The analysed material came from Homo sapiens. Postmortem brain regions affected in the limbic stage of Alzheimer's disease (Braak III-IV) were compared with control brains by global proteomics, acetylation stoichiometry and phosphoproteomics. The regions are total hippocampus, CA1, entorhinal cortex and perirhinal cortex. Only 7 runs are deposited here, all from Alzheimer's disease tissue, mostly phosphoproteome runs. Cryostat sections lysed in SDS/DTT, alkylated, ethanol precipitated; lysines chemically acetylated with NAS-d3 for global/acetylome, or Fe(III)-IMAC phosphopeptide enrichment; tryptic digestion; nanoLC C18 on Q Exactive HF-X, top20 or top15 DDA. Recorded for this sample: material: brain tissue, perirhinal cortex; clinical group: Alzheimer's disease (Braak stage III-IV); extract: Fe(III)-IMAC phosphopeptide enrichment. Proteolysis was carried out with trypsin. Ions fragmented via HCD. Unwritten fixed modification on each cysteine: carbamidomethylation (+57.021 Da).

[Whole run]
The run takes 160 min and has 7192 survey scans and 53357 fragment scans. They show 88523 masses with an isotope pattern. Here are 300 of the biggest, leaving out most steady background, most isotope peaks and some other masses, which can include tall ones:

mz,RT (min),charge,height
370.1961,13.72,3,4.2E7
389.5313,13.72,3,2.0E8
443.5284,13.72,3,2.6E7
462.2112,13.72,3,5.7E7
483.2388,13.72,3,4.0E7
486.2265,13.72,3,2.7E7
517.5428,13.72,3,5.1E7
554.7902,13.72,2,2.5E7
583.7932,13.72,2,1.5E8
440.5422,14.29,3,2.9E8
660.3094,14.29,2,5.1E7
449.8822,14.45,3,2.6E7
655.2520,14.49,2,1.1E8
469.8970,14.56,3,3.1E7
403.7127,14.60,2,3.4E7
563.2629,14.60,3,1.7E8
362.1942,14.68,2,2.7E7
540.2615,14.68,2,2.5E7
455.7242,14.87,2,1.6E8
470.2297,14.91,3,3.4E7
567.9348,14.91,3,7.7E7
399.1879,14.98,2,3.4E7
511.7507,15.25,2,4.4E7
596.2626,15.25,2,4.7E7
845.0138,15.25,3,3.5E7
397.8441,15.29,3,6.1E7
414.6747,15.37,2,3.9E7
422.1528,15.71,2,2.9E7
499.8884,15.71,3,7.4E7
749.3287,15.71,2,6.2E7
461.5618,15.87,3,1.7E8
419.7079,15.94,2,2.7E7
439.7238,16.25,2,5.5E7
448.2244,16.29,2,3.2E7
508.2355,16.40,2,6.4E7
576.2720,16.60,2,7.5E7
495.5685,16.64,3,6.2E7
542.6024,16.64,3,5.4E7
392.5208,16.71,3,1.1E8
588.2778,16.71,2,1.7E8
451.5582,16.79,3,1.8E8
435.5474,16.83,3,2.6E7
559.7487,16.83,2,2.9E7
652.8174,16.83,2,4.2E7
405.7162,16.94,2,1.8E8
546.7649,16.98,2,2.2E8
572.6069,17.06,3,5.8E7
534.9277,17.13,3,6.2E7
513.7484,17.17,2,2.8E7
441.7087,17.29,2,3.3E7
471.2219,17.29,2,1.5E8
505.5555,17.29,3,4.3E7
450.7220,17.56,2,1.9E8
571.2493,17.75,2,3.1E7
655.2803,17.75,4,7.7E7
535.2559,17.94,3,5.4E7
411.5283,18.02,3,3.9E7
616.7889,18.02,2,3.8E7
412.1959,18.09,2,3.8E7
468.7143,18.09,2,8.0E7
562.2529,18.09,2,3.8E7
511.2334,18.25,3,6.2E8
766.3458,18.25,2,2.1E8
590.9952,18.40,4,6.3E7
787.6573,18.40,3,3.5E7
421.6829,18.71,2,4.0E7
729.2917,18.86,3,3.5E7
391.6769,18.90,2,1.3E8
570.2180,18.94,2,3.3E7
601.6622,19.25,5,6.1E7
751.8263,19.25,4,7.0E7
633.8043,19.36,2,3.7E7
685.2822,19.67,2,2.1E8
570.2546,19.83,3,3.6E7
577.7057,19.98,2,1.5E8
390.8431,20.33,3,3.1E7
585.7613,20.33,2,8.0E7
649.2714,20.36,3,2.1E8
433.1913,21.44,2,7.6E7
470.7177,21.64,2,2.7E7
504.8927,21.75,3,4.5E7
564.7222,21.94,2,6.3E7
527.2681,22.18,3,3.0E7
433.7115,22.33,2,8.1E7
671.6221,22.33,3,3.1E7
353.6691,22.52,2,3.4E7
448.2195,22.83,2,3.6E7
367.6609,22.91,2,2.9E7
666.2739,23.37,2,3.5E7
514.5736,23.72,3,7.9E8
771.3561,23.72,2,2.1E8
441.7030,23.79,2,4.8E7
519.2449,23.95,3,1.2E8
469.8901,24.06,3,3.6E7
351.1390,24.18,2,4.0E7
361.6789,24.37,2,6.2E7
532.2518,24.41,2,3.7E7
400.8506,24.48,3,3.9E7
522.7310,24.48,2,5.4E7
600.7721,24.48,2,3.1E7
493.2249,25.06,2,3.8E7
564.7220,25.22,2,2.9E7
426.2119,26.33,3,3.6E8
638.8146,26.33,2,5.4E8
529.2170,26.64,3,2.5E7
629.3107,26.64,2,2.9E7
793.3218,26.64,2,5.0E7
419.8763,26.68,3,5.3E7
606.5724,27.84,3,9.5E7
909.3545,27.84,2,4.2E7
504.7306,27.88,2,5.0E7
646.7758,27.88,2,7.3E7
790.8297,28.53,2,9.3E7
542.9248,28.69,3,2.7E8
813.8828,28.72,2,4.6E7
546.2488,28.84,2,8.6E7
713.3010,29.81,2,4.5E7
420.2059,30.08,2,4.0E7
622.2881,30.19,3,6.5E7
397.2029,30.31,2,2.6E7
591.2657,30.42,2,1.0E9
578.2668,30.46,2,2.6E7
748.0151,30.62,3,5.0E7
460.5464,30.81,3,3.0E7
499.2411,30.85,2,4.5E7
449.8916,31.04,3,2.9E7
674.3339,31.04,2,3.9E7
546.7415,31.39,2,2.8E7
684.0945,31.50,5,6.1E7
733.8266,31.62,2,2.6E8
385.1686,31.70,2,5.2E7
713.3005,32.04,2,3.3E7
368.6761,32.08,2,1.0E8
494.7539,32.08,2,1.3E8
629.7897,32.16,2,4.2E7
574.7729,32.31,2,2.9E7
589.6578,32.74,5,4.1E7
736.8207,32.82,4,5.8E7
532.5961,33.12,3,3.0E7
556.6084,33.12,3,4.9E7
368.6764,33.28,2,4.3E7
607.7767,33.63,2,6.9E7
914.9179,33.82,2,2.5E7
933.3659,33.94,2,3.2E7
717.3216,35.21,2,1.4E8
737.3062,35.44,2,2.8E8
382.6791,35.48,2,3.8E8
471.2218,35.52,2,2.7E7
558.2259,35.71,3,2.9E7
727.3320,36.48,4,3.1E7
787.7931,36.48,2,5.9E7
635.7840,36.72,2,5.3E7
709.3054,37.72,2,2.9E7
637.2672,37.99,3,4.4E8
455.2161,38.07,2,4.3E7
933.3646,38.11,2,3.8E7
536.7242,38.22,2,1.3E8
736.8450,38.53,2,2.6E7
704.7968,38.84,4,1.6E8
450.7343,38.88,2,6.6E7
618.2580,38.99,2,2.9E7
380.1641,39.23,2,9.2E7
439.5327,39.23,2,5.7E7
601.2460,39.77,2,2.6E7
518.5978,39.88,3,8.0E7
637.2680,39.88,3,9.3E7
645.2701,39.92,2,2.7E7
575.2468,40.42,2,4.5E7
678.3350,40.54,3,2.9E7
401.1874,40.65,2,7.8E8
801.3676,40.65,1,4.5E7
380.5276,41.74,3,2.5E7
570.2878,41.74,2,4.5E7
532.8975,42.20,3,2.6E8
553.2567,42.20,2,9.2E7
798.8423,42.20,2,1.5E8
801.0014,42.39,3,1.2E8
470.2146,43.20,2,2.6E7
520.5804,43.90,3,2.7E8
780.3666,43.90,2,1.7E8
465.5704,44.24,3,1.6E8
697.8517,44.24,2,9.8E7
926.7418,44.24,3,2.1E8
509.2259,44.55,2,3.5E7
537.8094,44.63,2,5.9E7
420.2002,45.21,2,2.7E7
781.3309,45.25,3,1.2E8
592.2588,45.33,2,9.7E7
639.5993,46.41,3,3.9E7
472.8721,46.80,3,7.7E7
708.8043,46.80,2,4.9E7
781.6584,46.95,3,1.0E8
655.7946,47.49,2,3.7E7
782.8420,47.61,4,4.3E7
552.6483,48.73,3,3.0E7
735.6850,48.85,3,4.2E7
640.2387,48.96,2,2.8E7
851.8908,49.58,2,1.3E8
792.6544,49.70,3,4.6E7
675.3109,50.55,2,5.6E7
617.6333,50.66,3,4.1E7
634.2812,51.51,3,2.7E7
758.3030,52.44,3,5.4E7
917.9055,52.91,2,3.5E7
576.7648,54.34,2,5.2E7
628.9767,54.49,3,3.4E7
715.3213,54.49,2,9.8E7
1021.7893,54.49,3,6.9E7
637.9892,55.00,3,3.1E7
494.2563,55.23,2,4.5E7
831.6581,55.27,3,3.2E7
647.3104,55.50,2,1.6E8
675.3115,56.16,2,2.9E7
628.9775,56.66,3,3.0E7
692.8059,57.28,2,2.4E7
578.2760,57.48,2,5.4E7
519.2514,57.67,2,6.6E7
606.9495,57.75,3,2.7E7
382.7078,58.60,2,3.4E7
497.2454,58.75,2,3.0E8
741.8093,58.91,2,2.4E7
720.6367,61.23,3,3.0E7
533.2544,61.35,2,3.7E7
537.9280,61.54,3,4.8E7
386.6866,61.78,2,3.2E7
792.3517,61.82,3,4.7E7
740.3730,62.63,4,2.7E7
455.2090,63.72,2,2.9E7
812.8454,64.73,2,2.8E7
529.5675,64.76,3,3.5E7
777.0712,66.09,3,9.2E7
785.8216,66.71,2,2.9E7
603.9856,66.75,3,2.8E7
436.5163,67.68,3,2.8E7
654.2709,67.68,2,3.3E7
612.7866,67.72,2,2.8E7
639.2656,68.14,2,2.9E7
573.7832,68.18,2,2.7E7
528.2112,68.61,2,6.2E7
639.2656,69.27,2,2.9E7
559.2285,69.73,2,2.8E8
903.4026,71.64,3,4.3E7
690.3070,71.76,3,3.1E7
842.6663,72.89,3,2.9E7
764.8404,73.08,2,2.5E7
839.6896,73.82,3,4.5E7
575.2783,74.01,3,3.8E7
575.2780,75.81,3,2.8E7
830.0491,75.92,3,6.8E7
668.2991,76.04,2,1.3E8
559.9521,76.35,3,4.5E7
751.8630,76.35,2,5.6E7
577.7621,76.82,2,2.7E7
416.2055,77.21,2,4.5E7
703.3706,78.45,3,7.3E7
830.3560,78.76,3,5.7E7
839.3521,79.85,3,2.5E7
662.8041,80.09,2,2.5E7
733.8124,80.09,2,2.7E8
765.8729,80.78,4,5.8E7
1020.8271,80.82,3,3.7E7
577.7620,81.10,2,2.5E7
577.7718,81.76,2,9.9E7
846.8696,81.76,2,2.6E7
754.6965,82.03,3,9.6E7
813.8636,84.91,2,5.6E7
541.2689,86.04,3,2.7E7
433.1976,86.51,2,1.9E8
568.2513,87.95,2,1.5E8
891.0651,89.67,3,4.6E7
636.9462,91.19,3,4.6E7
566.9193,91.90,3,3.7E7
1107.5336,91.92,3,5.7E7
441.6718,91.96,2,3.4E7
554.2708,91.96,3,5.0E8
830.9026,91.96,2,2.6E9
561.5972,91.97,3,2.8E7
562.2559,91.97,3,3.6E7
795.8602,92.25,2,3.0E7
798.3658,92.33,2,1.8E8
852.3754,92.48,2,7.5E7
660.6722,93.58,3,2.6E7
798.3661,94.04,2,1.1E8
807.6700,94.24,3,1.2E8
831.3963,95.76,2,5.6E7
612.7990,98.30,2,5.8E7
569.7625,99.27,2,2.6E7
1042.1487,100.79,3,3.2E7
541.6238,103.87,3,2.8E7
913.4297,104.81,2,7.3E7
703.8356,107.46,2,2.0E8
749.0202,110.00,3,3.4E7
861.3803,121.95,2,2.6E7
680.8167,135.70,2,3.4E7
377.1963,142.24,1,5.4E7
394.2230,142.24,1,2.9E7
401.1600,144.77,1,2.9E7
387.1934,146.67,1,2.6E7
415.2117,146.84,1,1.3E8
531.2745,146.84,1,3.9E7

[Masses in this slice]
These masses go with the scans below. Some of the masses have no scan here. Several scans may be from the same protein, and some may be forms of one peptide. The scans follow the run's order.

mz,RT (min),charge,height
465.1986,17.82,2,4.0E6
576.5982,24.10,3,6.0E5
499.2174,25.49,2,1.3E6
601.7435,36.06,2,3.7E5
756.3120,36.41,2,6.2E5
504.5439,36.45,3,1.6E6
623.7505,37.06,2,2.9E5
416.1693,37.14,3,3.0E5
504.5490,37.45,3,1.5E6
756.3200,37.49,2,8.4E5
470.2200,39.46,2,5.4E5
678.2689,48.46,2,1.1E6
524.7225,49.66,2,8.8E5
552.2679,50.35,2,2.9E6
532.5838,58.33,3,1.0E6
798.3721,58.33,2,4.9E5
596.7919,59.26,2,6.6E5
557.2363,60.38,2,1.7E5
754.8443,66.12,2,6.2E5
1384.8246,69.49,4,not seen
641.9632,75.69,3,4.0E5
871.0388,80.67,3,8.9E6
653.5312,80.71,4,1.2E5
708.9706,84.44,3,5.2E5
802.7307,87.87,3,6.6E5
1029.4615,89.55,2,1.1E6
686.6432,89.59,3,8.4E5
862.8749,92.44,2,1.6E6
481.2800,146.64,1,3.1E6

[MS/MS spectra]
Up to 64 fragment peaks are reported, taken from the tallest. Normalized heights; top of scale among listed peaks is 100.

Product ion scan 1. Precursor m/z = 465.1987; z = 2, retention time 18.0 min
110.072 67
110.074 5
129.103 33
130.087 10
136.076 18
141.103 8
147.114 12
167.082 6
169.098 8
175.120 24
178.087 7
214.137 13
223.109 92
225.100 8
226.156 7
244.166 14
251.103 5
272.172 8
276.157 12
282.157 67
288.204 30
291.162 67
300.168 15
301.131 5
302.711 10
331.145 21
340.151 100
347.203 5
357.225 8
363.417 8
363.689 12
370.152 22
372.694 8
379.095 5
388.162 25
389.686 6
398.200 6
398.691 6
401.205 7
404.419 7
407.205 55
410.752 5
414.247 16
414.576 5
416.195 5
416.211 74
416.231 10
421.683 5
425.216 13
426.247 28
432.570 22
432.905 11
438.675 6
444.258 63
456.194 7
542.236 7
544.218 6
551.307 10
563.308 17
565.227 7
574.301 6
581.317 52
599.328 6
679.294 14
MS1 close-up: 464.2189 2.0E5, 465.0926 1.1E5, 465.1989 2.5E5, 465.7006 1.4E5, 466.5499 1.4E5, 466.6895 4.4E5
Peak annotations: 175.120 y1 +R, 288.204 y2 +L, 542.236 y4 +SS(+79.97), 679.294 y5 +H, 340.151 y5^2+, 421.683 y6^2+ +Y, 251.103 b2 +SY, 388.162 b3 +H, 357.225 y3-98, 444.258 y4-98, 581.317 y5-98, 291.162 y5-98^2+, 331.145 y5-18^2+, 372.694 y6-98^2+, 370.152 b3-18, 544.218 b5-98, 223.109 a2, 416.211 precursor-98^2+, 456.194 precursor-18^2+, 225.100 int. HS, 301.131 int. YH, 110.072 immonium H, 136.076 immonium Y
Call: SYHSS(+79.97)LR
Chance of being right: 85%
Next best: SYHS(+79.97)SLR - 15%
Positional isomers that this scan does not fully resolve.
Source protein: Voltage-dependent R-type calcium channel subunit alpha-1E (CACNA1E, Q15878)

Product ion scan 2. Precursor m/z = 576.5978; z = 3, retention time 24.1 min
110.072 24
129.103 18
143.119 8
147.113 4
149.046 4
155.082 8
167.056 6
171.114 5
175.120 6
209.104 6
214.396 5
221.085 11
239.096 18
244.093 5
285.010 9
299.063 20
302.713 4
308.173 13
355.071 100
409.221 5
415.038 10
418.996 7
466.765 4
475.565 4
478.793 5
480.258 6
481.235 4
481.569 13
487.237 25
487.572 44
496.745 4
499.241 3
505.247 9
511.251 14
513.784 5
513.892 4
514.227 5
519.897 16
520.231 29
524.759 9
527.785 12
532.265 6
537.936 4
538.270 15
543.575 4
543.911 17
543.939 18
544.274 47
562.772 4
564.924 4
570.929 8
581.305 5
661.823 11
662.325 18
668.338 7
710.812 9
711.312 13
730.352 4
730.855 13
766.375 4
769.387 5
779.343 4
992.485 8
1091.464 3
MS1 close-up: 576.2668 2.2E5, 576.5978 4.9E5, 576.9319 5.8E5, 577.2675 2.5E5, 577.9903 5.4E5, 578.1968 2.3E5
Peak annotations: 175.120 y1 +R, 409.221 y3 +SF, 480.258 y4 +A, 581.305 y5 +T, 668.338 y6 +S, 769.387 y7 +T, 710.812 y13^2+, 779.343 y14^2+ +H, 519.897 y14^3+, 543.575 y15^3+ +A, 171.114 b2 +VA, 308.173 b3 +H, 992.485 y10-98, 496.745 y10-98^2+, 661.823 y13-98^2+, 730.352 y14-98^2+, 143.119 a2, 543.939 precursor-98^3+, 570.929 precursor-17^3+, 110.072 immonium H, 520.231 y14^3+ iso1, 711.312 y13^2+ iso1
Call: VAHSDKPGS(+79.97)TSTASFR
Chance of being right: 95%
Next best: none in contention
Source protein: Vesicle-associated membrane protein-associated protein A (VAPA, Q9P0L0)

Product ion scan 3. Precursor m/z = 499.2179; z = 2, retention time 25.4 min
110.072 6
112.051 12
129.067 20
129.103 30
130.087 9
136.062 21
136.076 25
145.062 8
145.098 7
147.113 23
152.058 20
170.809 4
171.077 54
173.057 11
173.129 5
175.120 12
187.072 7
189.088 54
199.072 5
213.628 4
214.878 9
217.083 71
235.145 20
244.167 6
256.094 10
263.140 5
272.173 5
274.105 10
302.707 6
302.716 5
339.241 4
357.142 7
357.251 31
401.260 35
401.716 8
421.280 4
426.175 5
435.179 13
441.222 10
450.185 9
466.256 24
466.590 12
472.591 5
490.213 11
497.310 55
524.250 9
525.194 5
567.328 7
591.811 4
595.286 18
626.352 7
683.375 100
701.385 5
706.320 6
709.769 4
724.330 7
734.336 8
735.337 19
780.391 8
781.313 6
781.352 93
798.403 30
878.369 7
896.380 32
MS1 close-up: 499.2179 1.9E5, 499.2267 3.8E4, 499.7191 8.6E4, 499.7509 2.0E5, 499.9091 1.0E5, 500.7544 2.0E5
Peak annotations: 147.113 y1 +K, 357.251 y3 +PL, 524.250 y4 +S(+79.97), 595.286 y5 +A, 724.330 y6 +E, 781.352 y7 +G, 896.380 y8 +D, 217.083 b2 +TD, 274.105 b3 +G, 129.103 y1-18, 130.087 y1-17, 339.241 y3-18, 497.310 y5-98, 626.352 y6-98, 706.320 y6-18, 683.375 y7-98, 798.403 y8-98, 878.369 y8-18, 199.072 b2-18, 256.094 b3-18, 189.088 a2, 490.213 precursor-18^2+, 145.062 int. DG-28, 173.057 int. DG, 187.072 int. GE
Call: TDGEAS(+79.97)PLK
Chance of being right: 99%
Next best: none in contention
Source protein: Voltage-dependent R-type calcium channel subunit alpha-1E (CACNA1E, Q15878)

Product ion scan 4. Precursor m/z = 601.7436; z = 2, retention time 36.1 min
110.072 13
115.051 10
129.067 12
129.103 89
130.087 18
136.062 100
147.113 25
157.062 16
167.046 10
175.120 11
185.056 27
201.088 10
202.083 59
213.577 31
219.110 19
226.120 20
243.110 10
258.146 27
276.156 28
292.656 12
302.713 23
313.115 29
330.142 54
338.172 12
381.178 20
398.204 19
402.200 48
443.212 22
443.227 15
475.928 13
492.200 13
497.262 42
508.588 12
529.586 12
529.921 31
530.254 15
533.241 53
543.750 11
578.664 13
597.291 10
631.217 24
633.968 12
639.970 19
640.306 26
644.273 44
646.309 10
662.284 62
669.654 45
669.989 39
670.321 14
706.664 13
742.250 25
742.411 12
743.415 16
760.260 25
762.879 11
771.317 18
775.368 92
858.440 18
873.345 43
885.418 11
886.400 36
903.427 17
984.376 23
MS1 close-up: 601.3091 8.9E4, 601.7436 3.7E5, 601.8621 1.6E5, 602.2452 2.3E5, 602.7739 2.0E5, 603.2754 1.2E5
Peak annotations: 147.113 y1 +K, 276.156 y2 +E, 631.217 y5 +MGS(+79.97), 760.260 y6 +E, 873.345 y7 +L, 202.083 b2 +SN, 330.142 b3 +Q, 443.227 b4 +L, 129.103 y1-18, 130.087 y1-17, 258.146 y2-18, 402.200 y4-98, 533.241 y5-98, 662.284 y6-98, 742.250 y6-18, 775.368 y7-98, 903.427 y8-98, 984.376 y8-17, 492.200 y8-18^2+, 185.056 b2-17, 313.115 b3-17, 243.110 int. NQ
Call: SNQLEMGS(+79.97)EK
Chance of being right: 99%
Next best: none in contention
Source protein: Leucine zipper putative tumor suppressor 1 (LZTS1, Q9Y250)

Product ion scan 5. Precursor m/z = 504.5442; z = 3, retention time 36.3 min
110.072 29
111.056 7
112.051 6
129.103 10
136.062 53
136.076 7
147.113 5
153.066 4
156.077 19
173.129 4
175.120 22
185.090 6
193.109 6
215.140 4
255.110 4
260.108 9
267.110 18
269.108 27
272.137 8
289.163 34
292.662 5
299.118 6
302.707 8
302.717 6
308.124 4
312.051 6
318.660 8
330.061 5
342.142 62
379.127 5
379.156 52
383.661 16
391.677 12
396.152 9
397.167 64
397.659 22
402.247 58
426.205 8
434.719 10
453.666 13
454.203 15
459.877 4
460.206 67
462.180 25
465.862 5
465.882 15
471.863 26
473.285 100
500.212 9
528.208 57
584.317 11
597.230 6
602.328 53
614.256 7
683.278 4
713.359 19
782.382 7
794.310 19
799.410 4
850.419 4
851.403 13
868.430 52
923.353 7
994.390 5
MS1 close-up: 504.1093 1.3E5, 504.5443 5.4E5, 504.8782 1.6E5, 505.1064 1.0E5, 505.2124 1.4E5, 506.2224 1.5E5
Peak annotations: 175.120 y1 +R, 289.163 y2 +N, 402.247 y3 +L, 473.285 y4 +A, 602.328 y5 +E, 269.108 b2 +HM, 397.167 b3 +Q, 528.208 b4 +M, 308.124 b5^2+ +S, 272.137 y2-17, 584.317 y5-18, 292.662 y5-18^2+, 713.359 y6-17, 799.410 y7-98, 379.156 b3-18, 597.230 b5-18, 299.118 b5-18^2+, 500.212 a4, 260.108 int. MQ, 110.072 immonium H
Call: HMQMSS(+79.97)QEALNR
Chance of being right: 85%
Next best: HMQMS(+79.97)SQEALNR - 15%
Positional isomers that this scan does not fully resolve.
Source protein: Voltage-dependent R-type calcium channel subunit alpha-1E (CACNA1E, Q15878)

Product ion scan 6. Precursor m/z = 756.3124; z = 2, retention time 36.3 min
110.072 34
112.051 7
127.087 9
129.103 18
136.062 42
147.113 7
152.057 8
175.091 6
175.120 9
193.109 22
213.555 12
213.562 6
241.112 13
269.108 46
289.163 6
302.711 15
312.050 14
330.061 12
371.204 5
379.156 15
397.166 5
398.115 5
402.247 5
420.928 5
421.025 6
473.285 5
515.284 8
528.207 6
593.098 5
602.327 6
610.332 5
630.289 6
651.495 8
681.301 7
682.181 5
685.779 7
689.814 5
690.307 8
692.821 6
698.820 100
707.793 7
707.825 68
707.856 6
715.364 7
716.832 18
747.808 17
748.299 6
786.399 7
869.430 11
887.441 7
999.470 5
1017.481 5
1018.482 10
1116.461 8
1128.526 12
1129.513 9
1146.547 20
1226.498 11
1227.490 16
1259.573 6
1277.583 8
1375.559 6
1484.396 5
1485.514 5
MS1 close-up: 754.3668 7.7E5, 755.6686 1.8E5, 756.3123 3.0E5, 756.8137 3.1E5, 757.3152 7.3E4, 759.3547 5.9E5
Same neutral mass as scan 5, at another charge and at about the same time. A modification may sit on another residue here, which would move the fragments between the two sites. Shared peaks include that scan's b2, b3, b4, y1, y2, y3, y4 and y5.
Peak annotations: 175.120 y1 +R, 289.163 y2 +N, 402.247 y3 +L, 473.285 y4 +A, 602.327 y5 +E, 269.108 b2 +HM, 397.166 b3 +Q, 528.207 b4 +M, 1017.481 y9-98, 1226.498 y10-17, 379.156 b3-18, 241.112 a2, 110.072 immonium H
Call: HMQMS(+79.97)SQEALNR
Chance of being right: 60%
Next best: HMQMSS(+79.97)QEALNR - 40%
Positional isomers that this scan does not fully resolve.
Source protein: Voltage-dependent R-type calcium channel subunit alpha-1E (CACNA1E, Q15878)

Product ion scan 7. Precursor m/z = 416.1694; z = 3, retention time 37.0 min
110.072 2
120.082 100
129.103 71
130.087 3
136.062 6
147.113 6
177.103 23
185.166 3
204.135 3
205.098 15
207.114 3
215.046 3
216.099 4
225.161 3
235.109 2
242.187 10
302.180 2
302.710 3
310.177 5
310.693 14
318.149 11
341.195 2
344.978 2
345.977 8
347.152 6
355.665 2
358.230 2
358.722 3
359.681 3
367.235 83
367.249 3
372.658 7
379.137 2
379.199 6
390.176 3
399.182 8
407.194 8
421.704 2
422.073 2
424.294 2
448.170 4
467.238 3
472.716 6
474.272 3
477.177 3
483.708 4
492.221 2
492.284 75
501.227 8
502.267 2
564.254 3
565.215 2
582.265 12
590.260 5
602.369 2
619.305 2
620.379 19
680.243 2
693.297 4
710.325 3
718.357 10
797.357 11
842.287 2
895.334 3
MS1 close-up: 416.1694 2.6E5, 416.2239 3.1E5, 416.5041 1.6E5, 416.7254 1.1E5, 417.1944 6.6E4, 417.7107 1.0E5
Peak annotations: 147.113 y1 +K, 204.135 y2 +G, 341.195 y3 +H, 565.215 y5 +S(+79.97)G, 680.243 y6 +D, 895.334 y8 +SQ, 448.170 y8^2+, 205.098 b2 +FG, 129.103 y1-18, 130.087 y1-17, 467.238 y5-98, 582.265 y6-98, 710.325 y7-98, 355.665 y7-98^2+, 797.357 y8-98, 399.182 y8-98^2+, 472.716 y9-98^2+, 501.227 y10-98^2+, 177.103 a2, 110.072 immonium H, 120.082 immonium F
Call: FGFSQDS(+79.97)GHGK
Chance of being right: 99%
Next best: none in contention
Source protein: Leucine zipper putative tumor suppressor 1 (LZTS1, Q9Y250)

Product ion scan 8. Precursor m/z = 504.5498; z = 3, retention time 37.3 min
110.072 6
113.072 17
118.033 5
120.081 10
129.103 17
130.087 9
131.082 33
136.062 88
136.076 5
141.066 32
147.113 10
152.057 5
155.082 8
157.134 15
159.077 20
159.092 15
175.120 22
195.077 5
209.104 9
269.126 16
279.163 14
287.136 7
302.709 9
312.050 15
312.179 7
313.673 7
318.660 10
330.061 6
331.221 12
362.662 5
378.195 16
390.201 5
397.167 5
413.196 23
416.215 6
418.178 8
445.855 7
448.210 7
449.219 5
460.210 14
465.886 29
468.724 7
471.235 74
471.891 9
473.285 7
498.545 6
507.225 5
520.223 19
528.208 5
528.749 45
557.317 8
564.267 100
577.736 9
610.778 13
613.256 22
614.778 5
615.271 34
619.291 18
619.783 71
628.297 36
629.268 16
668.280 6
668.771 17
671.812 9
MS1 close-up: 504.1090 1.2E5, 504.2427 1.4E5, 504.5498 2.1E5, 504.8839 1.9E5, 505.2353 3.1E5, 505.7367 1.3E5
Peak annotations: 175.120 y1 +R, 331.221 y2 +R, 557.317 y4 +PE, 279.163 y4^2+, 362.662 y5^2+ +S(+79.97), 520.223 y7^2+ +WE, 577.736 y8^2+ +D, 613.256 y9^2+ +A, 159.077 b2 +GT, 287.136 b3 +Q, 313.673 y5-98^2+, 378.195 y6-98^2+, 418.178 y6-18^2+, 471.235 y7-98^2+, 528.749 y8-98^2+, 564.267 y9-98^2+, 628.297 y10-98^2+, 668.280 y10-18^2+, 668.771 y10-17^2+, 141.066 b2-18, 269.126 b3-18, 131.082 a2, 471.891 precursor-98^3+, 498.545 precursor-18^3+, 159.092 immonium W
Call: GTQADWES(+79.97)PERR
Chance of being right: 99%
Next best: none in contention
Source protein: Voltage-dependent R-type calcium channel subunit alpha-1E (CACNA1E, Q15878)

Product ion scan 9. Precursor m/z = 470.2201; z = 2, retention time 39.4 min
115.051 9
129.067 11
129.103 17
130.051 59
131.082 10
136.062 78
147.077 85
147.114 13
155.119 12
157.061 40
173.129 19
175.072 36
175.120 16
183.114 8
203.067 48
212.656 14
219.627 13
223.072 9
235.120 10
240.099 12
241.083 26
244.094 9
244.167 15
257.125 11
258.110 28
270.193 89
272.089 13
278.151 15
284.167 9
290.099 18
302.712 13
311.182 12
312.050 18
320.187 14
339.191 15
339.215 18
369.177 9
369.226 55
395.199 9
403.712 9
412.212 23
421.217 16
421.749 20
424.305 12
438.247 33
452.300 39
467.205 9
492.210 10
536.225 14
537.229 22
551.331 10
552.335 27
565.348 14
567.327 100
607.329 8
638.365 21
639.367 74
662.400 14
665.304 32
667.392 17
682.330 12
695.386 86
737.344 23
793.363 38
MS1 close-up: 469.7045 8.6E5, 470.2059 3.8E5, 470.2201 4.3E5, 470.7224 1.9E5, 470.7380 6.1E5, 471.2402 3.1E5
Peak annotations: 147.077 y1 +Q, 270.193 b2 +RI, 665.304 b5 +S(+79.97)LD, 793.363 b6 +Q, 129.067 y1-18, 130.051 y1-17, 257.125 y2-18, 258.110 y2-17, 339.215 b3-98, 452.300 b4-98, 567.327 b5-98, 284.167 b5-98^2+, 695.386 b6-98
Call: RIS(+79.97)LDQQ
Chance of being right: 99%
Next best: none in contention
Source protein: RING finger and CHY zinc finger domain-containing protein 1 (RCHY1, Q96PM5)

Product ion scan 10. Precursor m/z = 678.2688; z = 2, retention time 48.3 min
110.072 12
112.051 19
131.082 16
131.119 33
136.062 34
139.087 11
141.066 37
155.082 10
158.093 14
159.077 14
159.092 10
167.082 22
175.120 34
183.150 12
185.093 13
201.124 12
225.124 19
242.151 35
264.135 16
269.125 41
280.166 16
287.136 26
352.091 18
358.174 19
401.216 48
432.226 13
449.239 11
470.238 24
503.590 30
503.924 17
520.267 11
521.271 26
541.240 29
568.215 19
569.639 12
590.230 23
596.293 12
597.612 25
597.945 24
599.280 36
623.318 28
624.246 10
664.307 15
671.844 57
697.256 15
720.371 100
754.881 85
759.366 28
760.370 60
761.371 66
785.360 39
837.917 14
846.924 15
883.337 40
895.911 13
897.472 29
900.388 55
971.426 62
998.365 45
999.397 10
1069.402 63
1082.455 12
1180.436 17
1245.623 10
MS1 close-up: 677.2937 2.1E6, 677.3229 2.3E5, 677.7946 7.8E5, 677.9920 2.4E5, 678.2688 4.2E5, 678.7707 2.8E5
Relative to scan 8, this peptide measures about 156.10 Da lighter. Shared peaks include that scan's b2, b3 and y1. Shifted by that mass: that scan's y4 to 401.216 (y3 here).
Peak annotations: 175.120 y1 +R, 401.216 y3 +PE, 568.215 y4 +S(+79.97), 697.256 y5 +E, 883.337 y6 +W, 998.365 y7 +D, 1069.402 y8 +A, 159.077 b2 +GT, 287.136 b3 +Q, 358.174 b4 +A, 158.093 y1-17, 470.238 y4-98, 599.280 y5-98, 785.360 y6-98, 900.388 y7-98, 971.426 y8-98, 1180.436 y9-17, 590.230 y9-18^2+, 141.066 b2-18, 269.125 b3-18, 131.082 a2, 159.092 immonium W
Call: GTQADWES(+79.97)PER
Chance of being right: 99%
Next best: none in contention
Source protein: Voltage-dependent R-type calcium channel subunit alpha-1E (CACNA1E, Q15878)

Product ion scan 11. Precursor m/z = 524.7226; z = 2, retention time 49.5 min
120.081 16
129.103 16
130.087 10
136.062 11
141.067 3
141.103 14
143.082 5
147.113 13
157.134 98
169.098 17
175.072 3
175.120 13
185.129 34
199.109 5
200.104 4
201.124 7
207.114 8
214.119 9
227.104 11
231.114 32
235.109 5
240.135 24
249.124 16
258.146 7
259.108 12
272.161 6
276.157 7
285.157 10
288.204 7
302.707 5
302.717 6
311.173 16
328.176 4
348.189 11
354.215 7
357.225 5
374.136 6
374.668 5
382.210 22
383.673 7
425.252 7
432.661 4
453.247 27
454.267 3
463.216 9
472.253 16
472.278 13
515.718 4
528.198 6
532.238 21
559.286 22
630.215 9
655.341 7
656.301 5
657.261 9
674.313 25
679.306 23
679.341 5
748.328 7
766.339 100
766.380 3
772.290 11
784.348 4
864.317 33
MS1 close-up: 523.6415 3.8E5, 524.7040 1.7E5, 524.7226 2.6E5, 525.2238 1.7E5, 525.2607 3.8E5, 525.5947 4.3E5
Peak annotations: 147.113 y1 +K, 348.189 y4 +GGS, 463.216 y5 +D, 630.215 y6 +S(+79.97), 864.317 y8 +SF, 432.661 y8^2+, 185.129 b2 +AL, 272.161 b3 +S, 129.103 y1-18, 130.087 y1-17, 532.238 y6-98, 679.306 y7-98, 766.339 y8-98, 383.673 y8-98^2+, 157.134 a2, 515.718 precursor-18^2+, 201.124 int. LS, 207.114 int. SF-28, 235.109 int. SF, 120.081 immonium F
Call: ALSFS(+79.97)DGGSK
Chance of being right: 99%
Next best: none in contention
Source protein: Leucine zipper putative tumor suppressor 1 (LZTS1, Q9Y250)

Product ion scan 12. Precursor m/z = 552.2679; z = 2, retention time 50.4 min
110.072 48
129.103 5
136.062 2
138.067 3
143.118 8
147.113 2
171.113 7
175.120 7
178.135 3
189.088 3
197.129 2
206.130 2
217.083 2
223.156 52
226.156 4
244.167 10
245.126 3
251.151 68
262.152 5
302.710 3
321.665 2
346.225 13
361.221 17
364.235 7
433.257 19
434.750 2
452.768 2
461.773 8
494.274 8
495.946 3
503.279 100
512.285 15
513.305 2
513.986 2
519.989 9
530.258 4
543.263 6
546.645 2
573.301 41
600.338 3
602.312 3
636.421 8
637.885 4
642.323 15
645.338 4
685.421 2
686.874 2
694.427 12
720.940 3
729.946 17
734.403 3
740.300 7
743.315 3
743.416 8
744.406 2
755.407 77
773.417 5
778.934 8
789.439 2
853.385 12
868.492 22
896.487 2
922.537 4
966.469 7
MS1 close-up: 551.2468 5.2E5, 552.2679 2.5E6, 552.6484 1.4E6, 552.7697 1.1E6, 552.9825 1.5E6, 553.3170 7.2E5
Peak annotations: 175.120 y1 +R, 262.152 y2 +S, 361.221 y3 +V, 573.301 y5 +PD, 740.300 y6 +S(+79.97), 853.385 y7 +L, 966.469 y8 +L, 251.151 b2 +HL, 364.235 b3 +L, 743.315 b6 +S(+79.97)PD, 245.126 y2-17, 642.323 y6-98, 321.665 y6-98^2+, 755.407 y7-98, 868.492 y8-98, 434.750 y8-98^2+, 346.225 b3-18, 433.257 b4-98, 645.338 b6-98, 744.406 b7-98, 223.156 a2, 503.279 precursor-98^2+, 543.263 precursor-18^2+, 110.072 immonium H
Call: HLLS(+79.97)PDVSR
Chance of being right: 99%
Next best: none in contention
Source protein: Voltage-dependent R-type calcium channel subunit alpha-1E (CACNA1E, Q15878)

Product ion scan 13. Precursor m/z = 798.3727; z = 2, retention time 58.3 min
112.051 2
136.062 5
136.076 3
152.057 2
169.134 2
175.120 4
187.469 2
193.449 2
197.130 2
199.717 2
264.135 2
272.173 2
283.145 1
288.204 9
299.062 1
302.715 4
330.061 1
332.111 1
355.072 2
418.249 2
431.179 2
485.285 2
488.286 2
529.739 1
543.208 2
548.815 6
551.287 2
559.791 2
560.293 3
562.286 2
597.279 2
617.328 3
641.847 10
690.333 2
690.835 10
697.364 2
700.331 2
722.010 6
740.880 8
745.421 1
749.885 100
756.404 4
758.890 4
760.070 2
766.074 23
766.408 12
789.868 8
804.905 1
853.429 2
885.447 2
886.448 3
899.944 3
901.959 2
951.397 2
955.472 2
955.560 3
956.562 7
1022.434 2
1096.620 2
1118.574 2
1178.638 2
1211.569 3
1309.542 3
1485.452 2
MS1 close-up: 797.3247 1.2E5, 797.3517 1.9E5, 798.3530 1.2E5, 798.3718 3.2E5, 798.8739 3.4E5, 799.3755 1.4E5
Peak annotations: 175.120 y1 +R, 288.204 y2 +I, 488.286 y4 +AE, 617.328 y5 +E, 745.421 y6 +K, 955.560 y8 +PL, 690.333 y12^2+, 543.208 b6-98
Call: TDGEAS(+79.97)PLKEAEIR
Chance of being right: 85%
Next best: T(+79.97)DGEASPLKEAEIR - 5%
Positional isomers that this scan does not fully resolve.
Source protein: Voltage-dependent R-type calcium channel subunit alpha-1E (CACNA1E, Q15878)

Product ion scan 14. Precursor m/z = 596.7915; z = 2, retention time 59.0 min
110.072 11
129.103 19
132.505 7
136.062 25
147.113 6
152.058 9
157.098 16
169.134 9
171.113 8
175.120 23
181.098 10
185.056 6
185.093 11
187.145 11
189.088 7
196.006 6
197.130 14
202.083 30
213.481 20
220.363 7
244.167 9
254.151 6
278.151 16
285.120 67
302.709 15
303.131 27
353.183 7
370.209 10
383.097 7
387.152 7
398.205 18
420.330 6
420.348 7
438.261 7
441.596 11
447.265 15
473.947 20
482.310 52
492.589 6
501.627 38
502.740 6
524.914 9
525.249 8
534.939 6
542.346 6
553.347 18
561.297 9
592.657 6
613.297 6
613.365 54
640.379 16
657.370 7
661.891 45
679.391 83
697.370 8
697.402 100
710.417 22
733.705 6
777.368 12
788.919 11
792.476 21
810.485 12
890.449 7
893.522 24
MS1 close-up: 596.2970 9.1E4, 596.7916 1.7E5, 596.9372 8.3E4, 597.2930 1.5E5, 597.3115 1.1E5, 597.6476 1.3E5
Peak annotations: 175.120 y1 +R, 482.310 y4 +PPL, 553.347 y5 +A, 777.368 y7 +GS(+79.97), 890.449 y8 +I, 202.083 b2 +SN, 303.131 b3 +T, 679.391 y7-98, 792.476 y8-98, 893.522 y9-98, 447.265 y9-98^2+, 185.056 b2-17, 285.120 b3-18, 398.205 b4-18, 613.297 b7-98
Call: SNTIGS(+79.97)APPLR
Chance of being right: 55%
Next best: SNT(+79.97)IGSAPPLR - 45%
Positional isomers that this scan does not fully resolve.
Source protein: Voltage-dependent R-type calcium channel subunit alpha-1E (CACNA1E, Q15878)

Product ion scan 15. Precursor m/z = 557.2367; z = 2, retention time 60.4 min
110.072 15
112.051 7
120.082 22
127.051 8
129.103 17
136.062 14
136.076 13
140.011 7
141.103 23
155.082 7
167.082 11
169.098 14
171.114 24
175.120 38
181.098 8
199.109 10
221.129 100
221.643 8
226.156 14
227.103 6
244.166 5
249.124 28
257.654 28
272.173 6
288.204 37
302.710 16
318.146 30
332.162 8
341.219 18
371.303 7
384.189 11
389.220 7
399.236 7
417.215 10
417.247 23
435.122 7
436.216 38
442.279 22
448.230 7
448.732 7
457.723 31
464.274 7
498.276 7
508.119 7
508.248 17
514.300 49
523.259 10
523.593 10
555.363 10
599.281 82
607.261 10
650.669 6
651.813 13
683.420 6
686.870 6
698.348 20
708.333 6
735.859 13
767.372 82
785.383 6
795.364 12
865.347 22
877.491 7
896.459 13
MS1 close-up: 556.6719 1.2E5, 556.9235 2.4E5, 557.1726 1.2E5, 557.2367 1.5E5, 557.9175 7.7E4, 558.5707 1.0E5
Peak annotations: 175.120 y1 +R, 436.216 y4 +SSS, 599.281 y5 +Y, 698.348 y6 +V, 865.347 y7 +S(+79.97), 249.124 b2 +TF, 332.162 y3-17, 767.372 y7-98, 384.189 y7-98^2+, 457.723 y8-98^2+, 318.146 b3-98, 417.215 b4-98, 221.129 a2, 508.248 precursor-98^2+, 120.082 immonium F, 136.076 immonium Y
Call: TFS(+79.97)VYSSSR
Chance of being right: 99%
Next best: none in contention
Source protein: Vacuolar protein sorting-associated protein 51 homolog (VPS51, Q9UID3)

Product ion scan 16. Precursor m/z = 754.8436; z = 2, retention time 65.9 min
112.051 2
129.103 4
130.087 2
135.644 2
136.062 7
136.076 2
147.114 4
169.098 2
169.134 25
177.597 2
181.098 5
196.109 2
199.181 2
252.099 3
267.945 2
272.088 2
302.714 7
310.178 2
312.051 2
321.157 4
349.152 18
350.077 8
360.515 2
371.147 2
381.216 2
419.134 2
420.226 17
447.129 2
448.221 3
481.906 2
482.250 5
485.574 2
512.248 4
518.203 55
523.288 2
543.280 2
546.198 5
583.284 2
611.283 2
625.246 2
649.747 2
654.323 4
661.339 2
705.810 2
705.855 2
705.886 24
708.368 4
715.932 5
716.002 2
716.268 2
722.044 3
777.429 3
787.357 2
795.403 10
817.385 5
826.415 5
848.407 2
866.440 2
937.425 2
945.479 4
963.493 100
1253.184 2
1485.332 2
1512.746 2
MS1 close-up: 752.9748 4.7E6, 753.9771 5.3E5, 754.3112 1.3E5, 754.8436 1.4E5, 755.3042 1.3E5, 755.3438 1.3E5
Peak annotations: 147.114 y1 +K, 310.178 y2 +Y, 381.216 y3 +A, 523.288 y5 +AA, 708.368 y7 +GQ, 795.403 y8 +S, 866.440 y9 +A, 963.493 y10 +P, 482.250 y10^2+, 350.077 b3 +(-17.03)-QGT(+79.97), 447.129 b4 +P, 546.198 b5 +V, 129.103 y1-18, 130.087 y1-17, 945.479 y10-18, 252.099 b3-98, 349.152 b4-98, 448.221 b5-98, 625.246 b6-18, 419.134 a4, 518.203 a5, 705.855 precursor-98^2+, 169.098 int. PA, 512.248 int. PASGQA, 136.076 immonium Y
Call: (-17.03)-QGT(+79.97)PVPASGQAAAYK
Chance of being right: 99%
Next best: none in contention
Source protein: Voltage-dependent R-type calcium channel subunit alpha-1E (CACNA1E, Q15878)

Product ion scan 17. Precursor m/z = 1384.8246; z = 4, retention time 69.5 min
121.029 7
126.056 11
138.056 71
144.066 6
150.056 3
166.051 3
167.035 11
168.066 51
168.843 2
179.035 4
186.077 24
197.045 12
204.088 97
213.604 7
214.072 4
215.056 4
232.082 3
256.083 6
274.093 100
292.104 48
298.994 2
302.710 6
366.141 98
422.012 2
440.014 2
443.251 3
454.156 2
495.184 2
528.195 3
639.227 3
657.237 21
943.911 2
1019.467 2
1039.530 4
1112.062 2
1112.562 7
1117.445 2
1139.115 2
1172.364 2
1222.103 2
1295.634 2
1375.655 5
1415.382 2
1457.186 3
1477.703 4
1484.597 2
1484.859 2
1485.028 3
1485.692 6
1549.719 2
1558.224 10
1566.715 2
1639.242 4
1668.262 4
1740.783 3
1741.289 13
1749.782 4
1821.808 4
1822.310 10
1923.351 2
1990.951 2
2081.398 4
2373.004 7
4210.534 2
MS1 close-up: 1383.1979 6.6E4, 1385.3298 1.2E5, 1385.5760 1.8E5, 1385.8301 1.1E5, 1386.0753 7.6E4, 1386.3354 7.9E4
Peak annotations: nothing assigned
Call: no reliable match

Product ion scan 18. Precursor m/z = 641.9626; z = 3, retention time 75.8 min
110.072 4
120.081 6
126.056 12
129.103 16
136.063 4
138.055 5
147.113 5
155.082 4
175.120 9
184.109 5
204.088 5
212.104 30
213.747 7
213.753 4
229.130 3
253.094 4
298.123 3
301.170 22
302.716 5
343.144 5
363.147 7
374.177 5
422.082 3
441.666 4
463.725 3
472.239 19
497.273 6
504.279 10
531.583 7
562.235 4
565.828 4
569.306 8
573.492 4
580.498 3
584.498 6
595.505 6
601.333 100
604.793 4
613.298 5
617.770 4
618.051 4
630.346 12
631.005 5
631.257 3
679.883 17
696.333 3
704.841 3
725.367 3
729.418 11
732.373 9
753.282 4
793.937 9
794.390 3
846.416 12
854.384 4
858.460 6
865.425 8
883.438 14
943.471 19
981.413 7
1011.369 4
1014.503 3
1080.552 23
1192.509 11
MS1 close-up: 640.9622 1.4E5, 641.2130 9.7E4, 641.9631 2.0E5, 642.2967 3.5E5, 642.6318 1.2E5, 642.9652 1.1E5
Peak annotations: 175.120 y1 +R, 504.279 y4 +SIE, 601.333 y5 +P, 301.170 y5^2+, 732.373 y6 +M, 846.416 y7 +N, 943.471 y8 +P, 472.239 y8^2+, 1014.503 y9 +A, 981.413 b9, 1192.509 b11 +PN, 463.725 y8-17^2+, 497.273 b5-98, 725.367 b7-98, 883.438 b9-98, 184.109 int. PN-28, 212.104 int. PN, 343.144 int. PNM
Call: AKEVS(+79.97)PMSAPNMPSIER
Chance of being right: 95%
Next best: none in contention
Source protein: Voltage-dependent R-type calcium channel subunit alpha-1E (CACNA1E, Q15878)

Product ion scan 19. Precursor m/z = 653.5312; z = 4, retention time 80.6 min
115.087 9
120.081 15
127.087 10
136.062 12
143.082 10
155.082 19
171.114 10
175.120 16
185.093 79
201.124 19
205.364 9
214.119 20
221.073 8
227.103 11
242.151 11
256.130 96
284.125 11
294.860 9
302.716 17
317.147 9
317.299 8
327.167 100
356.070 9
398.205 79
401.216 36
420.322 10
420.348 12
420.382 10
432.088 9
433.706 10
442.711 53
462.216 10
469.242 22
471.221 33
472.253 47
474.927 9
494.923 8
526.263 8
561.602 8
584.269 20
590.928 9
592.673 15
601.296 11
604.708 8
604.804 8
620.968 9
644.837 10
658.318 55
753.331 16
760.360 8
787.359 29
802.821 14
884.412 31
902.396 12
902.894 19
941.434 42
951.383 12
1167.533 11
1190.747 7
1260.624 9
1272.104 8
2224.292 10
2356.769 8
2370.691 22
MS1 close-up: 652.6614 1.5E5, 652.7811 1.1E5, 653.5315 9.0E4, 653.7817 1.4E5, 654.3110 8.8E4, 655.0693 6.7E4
Peak annotations: 175.120 y1 +R, 401.216 y3 +PE, 472.253 y4 +A, 601.296 y5 +E, 658.318 y6 +G, 787.359 y7 +E, 884.412 y8 +P, 442.711 y8^2+, 941.434 y9 +G, 471.221 y9^2+, 1167.533 y11 +PE, 584.269 y11^2+, 951.383 y19^2+, 185.093 b2 +(+42.01)-AA, 256.130 b3 +A, 327.167 b4 +A, 398.205 b5 +A, 469.242 b6 +A, 526.263 b7 +G, 433.706 y8-18^2+, 462.216 y9-18^2+, 753.331 y15-98^2+, 902.396 y19-98^2+, 115.087 int. AA-28, 127.087 int. GP-28, 143.082 int. AA, 155.082 int. GP, 214.119 int. AAA, 227.103 int. PE, 284.125 int. PEG, 902.894 y19-98^2+ iso1
Call: (+42.01)-AAAAAAGPSPGSGPGDS(+79.97)PEGPEGEAPER
Chance of being right: 95%
Next best: none in contention
Source protein: Vacuolar protein sorting-associated protein 51 homolog (VPS51, Q9UID3)

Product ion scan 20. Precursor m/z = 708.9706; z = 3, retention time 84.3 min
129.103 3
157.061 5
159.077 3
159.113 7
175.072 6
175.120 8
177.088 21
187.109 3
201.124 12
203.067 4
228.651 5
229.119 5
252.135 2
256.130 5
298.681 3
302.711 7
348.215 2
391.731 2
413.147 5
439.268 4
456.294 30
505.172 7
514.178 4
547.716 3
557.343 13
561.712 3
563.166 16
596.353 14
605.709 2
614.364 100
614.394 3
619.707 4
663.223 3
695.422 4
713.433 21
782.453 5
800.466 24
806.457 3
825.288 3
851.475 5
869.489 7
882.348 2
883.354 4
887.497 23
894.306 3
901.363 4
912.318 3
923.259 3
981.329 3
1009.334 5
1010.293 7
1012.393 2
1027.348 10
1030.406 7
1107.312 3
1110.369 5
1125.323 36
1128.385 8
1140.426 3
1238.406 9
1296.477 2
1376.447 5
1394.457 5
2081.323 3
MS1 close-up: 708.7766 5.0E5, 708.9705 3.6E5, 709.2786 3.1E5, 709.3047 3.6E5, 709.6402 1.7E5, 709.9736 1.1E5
Peak annotations: 175.120 y1 +R, 456.294 y4 +PLA, 228.651 y4^2+, 557.343 y5 +T, 614.364 y6 +G, 713.433 y7 +V, 800.466 y8 +S, 887.497 y9 +S, 203.067 b2 +DS, 1010.293 b8, 1125.323 b9 +D, 563.166 b9^2+, 1238.406 b10 +I, 619.707 b10^2+, 663.223 b11^2+ +S, 439.268 y4-17, 596.353 y6-18, 298.681 y6-18^2+, 695.422 y7-18, 348.215 y7-18^2+, 782.453 y8-18, 391.731 y8-18^2+, 869.489 y9-18, 912.318 b8-98, 1027.348 b9-98, 1107.312 b9-18, 514.178 b9-98^2+, 1140.426 b10-98, 1394.457 b12-18, 175.072 a2, 159.077 int. GT, 159.113 int. SV-28, 187.109 int. SV, 201.124 int. IS, 229.119 int. DI, 256.130 int. GTP
Call: DSS(+79.97)DEHCVDISSVGTPLAR
Chance of being right: 95%
Next best: DS(+79.97)SDEHCVDISSVGTPLAR - 5%
Positional isomers that this scan does not fully resolve.
Source protein: Voltage-dependent R-type calcium channel subunit alpha-1E (CACNA1E, Q15878)

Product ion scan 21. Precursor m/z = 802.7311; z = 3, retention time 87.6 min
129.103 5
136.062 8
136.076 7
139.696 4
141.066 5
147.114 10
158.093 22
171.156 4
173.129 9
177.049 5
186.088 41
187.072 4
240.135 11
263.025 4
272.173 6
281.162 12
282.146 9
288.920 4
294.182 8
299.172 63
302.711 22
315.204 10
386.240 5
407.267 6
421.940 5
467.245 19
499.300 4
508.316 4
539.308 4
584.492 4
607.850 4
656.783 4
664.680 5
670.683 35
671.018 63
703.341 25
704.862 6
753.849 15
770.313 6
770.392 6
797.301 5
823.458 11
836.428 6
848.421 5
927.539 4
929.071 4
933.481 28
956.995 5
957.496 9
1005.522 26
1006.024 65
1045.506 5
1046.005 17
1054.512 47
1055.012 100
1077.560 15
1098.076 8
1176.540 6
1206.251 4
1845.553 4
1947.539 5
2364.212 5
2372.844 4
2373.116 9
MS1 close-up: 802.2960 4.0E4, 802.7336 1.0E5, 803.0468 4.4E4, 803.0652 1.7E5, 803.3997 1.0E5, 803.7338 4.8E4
Peak annotations: nothing assigned
Call: none found

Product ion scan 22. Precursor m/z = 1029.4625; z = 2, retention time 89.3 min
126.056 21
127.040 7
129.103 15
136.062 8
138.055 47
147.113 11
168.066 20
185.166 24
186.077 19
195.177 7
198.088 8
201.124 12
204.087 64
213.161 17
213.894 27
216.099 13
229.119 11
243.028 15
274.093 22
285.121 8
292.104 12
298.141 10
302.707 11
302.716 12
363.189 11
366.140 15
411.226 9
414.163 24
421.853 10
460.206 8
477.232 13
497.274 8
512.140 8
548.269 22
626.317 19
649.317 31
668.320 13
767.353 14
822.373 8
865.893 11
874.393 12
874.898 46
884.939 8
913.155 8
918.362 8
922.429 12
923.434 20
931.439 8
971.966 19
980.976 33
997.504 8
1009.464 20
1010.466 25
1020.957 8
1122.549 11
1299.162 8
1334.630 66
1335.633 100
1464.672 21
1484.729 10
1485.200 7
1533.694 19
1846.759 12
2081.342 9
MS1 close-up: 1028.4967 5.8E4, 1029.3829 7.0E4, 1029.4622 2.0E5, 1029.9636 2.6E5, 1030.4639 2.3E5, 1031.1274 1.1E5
Peak annotations: 147.113 y1 +K, 363.189 y3 +TD, 477.232 y4 +N, 548.269 y5 +A, 649.317 y6 +T, 922.429 y8 +CI, 1009.464 y9 +S, 1122.549 y10 +L, 1334.630 y12 +PD, 213.161 b2 +VI, 129.103 y1-18, 460.206 y4-17, 874.393 y16-98^2+, 411.226 b4-17, 497.274 b5-98, 626.317 b6-98, 918.362 b8-18, 185.166 a2, 1020.957 precursor-17^2+, 512.140 int. SQS(+79.97)E, 1010.466 y9 iso1, 1335.633 y12 iso1
Call: VISQS(+79.97)EPDLSCITANTDK
Chance of being right: 90%
Next best: VIS(+79.97)QSEPDLSCITANTDK - 10%
Positional isomers that this scan does not fully resolve.
Source protein: Voltage-dependent R-type calcium channel subunit alpha-1E (CACNA1E, Q15878)

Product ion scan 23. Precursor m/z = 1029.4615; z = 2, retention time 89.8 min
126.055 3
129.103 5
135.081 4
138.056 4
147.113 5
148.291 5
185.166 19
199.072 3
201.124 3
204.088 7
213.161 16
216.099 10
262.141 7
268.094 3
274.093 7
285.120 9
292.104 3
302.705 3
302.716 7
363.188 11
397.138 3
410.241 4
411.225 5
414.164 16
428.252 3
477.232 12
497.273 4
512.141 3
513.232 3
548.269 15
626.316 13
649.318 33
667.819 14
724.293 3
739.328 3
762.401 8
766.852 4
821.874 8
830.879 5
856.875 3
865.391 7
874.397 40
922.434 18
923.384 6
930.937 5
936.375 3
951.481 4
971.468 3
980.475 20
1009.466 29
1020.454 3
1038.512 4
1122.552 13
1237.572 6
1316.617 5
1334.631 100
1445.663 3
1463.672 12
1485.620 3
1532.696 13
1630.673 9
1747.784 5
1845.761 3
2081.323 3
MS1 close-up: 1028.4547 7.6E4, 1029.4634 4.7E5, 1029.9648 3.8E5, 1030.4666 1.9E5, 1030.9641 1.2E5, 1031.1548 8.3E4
The same precursor as scan 22. Shared peaks include that scan's y3, y4, y5, y6, y8, y9, y10 and y12.
Peak annotations: 147.113 y1 +K, 262.141 y2 +D, 363.188 y3 +T, 477.232 y4 +N, 548.269 y5 +A, 649.318 y6 +T, 762.401 y7 +I, 922.434 y8 +C, 1009.466 y9 +S, 1122.552 y10 +L, 1237.572 y11 +D, 1334.631 y12 +P, 667.819 y12^2+, 1463.672 y13 +E, 1630.673 y14 +S(+79.97), 1845.761 y16 +SQ, 923.384 y16^2+, 213.161 b2 +VI, 428.252 b4 +SQ, 724.293 b6 +S(+79.97)E, 936.375 b8 +PD, 129.103 y1-18, 1316.617 y12-18, 1445.663 y13-18, 1532.696 y14-98, 766.852 y14-98^2+, 830.879 y15-98^2+, 1747.784 y16-98, 874.397 y16-98^2+, 930.937 y17-98^2+, 410.241 b4-18, 411.225 b4-17, 497.273 b5-98, 626.316 b6-98, 951.481 b9-98, 1038.512 b10-98, 185.166 a2, 980.475 precursor-98^2+, 1020.454 precursor-18^2+, 201.124 int. IS, 216.099 int. SQ, 512.141 int. SQS(+79.97)E
Call: VISQS(+79.97)EPDLSCITANTDK
Chance of being right: 99%
Next best: none in contention
Source protein: Voltage-dependent R-type calcium channel subunit alpha-1E (CACNA1E, Q15878)

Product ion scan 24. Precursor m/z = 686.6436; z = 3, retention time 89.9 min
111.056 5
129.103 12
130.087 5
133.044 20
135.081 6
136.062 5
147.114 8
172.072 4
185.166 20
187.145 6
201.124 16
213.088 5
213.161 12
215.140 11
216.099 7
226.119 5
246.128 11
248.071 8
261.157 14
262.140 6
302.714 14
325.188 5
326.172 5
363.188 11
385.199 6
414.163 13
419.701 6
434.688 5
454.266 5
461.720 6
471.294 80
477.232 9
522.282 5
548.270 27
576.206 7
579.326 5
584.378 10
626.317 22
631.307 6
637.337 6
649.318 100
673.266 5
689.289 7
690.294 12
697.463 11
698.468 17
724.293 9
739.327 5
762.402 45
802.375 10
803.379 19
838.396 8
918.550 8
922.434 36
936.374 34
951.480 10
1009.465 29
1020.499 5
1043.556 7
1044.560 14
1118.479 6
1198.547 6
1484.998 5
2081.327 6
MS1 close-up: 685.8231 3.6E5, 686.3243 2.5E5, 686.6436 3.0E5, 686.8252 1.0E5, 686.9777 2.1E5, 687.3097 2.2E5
Same neutral mass as scan 23, at another charge and at about the same time. The peaks in common include scan 23's y2, y3, y4, y5, y6, y7, y8 and y9.
Peak annotations: 147.114 y1 +K, 262.140 y2 +D, 363.188 y3 +T, 477.232 y4 +N, 548.270 y5 +A, 649.318 y6 +T, 762.402 y7 +I, 922.434 y8 +C, 461.720 y8^2+, 1009.465 y9 +S, 213.161 b2 +VI, 724.293 b6, 936.374 b8 +PD, 129.103 y1-18, 130.087 y1-17, 631.307 y6-18, 626.317 b6-98, 838.396 b8-98, 951.480 b9-98, 1118.479 b10-18, 1198.547 b11-98, 185.166 a2, 187.145 int. IT-28, 201.124 int. IS, 213.088 int. PD, 215.140 int. IT, 216.099 int. SQ, 248.071 int. SC, 326.172 int. PDL, 133.044 immonium C(cam)
Call: VISQS(+79.97)EPDLSCITANTDK
Chance of being right: 65%
Next best: VIS(+79.97)QSEPDLSCITANTDK - 30%
Positional isomers that this scan does not fully resolve.
Source protein: Voltage-dependent R-type calcium channel subunit alpha-1E (CACNA1E, Q15878)

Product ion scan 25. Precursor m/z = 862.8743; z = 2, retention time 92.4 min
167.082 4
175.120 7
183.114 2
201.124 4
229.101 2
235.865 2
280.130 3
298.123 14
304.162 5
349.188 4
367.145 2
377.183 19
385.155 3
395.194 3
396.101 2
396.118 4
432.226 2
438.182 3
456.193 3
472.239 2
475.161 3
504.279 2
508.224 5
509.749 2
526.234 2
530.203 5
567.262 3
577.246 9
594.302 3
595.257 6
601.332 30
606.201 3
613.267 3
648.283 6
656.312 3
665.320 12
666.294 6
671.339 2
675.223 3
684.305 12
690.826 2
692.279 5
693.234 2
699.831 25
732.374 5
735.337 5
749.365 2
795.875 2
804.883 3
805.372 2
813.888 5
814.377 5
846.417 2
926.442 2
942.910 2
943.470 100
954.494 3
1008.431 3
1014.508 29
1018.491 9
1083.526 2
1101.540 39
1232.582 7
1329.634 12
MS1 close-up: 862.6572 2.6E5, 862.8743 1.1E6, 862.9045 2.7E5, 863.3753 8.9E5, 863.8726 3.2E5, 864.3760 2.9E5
Against scan 18, the neutral mass is about 199.13 Da lighter. Shared peaks include that scan's y1, y4, y5, y6, y7, y8, y8^2+ and y9.
Peak annotations: 175.120 y1 +R, 304.162 y2 +E, 504.279 y4 +SI, 601.332 y5 +P, 732.374 y6 +M, 846.417 y7 +N, 943.470 y8 +P, 472.239 y8^2+, 1014.508 y9 +A, 1101.540 y10 +S, 1232.582 y11 +M, 1329.634 y12 +P, 665.320 y12^2+, 396.118 b3 +EVS(+79.97), 926.442 y8-17, 1083.526 y10-18, 656.312 y12-18^2+, 699.831 y13-98^2+, 749.365 y14-98^2+, 395.194 b4-98, 475.161 b4-18, 526.234 b5-98, 606.201 b5-18, 613.267 b6-98, 693.234 b6-18, 684.305 b7-98, 201.124 a2, 813.888 precursor-98^2+, 229.101 int. PM, 396.101 int. S(+79.97)PM
Call: EVS(+79.97)PMSAPNMPSIER
Chance of being right: 99%
Next best: none in contention
Source protein: Voltage-dependent R-type calcium channel subunit alpha-1E (CACNA1E, Q15878)

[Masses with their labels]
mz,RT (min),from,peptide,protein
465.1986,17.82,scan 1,SYHSS(+79.97)LR (site uncertain),CACNA1E
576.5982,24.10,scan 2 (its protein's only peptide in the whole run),VAHSDKPGS(+79.97)TSTASFR,VAPA (rests on one peptide)
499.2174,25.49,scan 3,TDGEAS(+79.97)PLK,CACNA1E
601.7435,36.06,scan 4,SNQLEMGS(+79.97)EK,LZTS1
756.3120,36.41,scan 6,HMQMS(+79.97)SQEALNR (site uncertain),CACNA1E
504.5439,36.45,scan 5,HMQMSS(+79.97)QEALNR (site uncertain),CACNA1E
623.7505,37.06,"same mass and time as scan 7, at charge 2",FGFSQDS(+79.97)GHGK,LZTS1
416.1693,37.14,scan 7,FGFSQDS(+79.97)GHGK,LZTS1
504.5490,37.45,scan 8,GTQADWES(+79.97)PERR,CACNA1E
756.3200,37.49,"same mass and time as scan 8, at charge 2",GTQADWES(+79.97)PERR,CACNA1E
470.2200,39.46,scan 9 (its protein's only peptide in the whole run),RIS(+79.97)LDQQ,RCHY1 (rests on one peptide)
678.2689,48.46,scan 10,GTQADWES(+79.97)PER,CACNA1E
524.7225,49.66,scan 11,ALSFS(+79.97)DGGSK,LZTS1
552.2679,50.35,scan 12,HLLS(+79.97)PDVSR,CACNA1E
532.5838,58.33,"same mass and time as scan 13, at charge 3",TDGEAS(+79.97)PLKEAEIR (site uncertain),CACNA1E
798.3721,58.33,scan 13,TDGEAS(+79.97)PLKEAEIR (site uncertain),CACNA1E
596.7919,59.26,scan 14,SNTIGS(+79.97)APPLR (site uncertain),CACNA1E
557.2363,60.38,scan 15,TFS(+79.97)VYSSSR,VPS51
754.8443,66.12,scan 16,(-17.03)-QGT(+79.97)PVPASGQAAAYK,CACNA1E
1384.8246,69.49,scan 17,unlabelled,-
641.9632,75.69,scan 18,AKEVS(+79.97)PMSAPNMPSIER,CACNA1E
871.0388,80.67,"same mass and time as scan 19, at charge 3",(+42.01)-AAAAAAGPSPGSGPGDS(+79.97)PEGPEGEAPER,VPS51
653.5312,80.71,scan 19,(+42.01)-AAAAAAGPSPGSGPGDS(+79.97)PEGPEGEAPER,VPS51
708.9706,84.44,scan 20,DSS(+79.97)DEHCVDISSVGTPLAR (site uncertain),CACNA1E
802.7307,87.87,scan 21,unlabelled,-
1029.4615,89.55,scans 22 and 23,VISQS(+79.97)EPDLSCITANTDK,CACNA1E
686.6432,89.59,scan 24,VISQS(+79.97)EPDLSCITANTDK (site uncertain),CACNA1E
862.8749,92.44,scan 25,EVS(+79.97)PMSAPNMPSIER,CACNA1E
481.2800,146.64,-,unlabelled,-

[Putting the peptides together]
- Scans 1, 3, 5, 6, 8, 10, 12, 13, 14, 16, 18, 20, 22, 23, 24 and 25: 13 peptides of Voltage-dependent R-type calcium channel subunit alpha-1E (CACNA1E, Q15878). These scans cover residues 26-40, 426-444, 732-748, 788-799, 1045-1062, 1092-1105, 2053-2059, 2091-2099, 2106-2117 and 2263-2273 of its 2313 residues.
- Scans 4, 7 and 11: 3 peptides of Leucine zipper putative tumor suppressor 1 (LZTS1, Q9Y250). These scans cover residues 44-54, 110-119 and 229-238 of its 596 residues.
- Scans 15 and 19: 2 peptides of Vacuolar protein sorting-associated protein 51 homolog (VPS51, Q9UID3). These scans cover residues 2-29 and 647-655 of its 782 residues.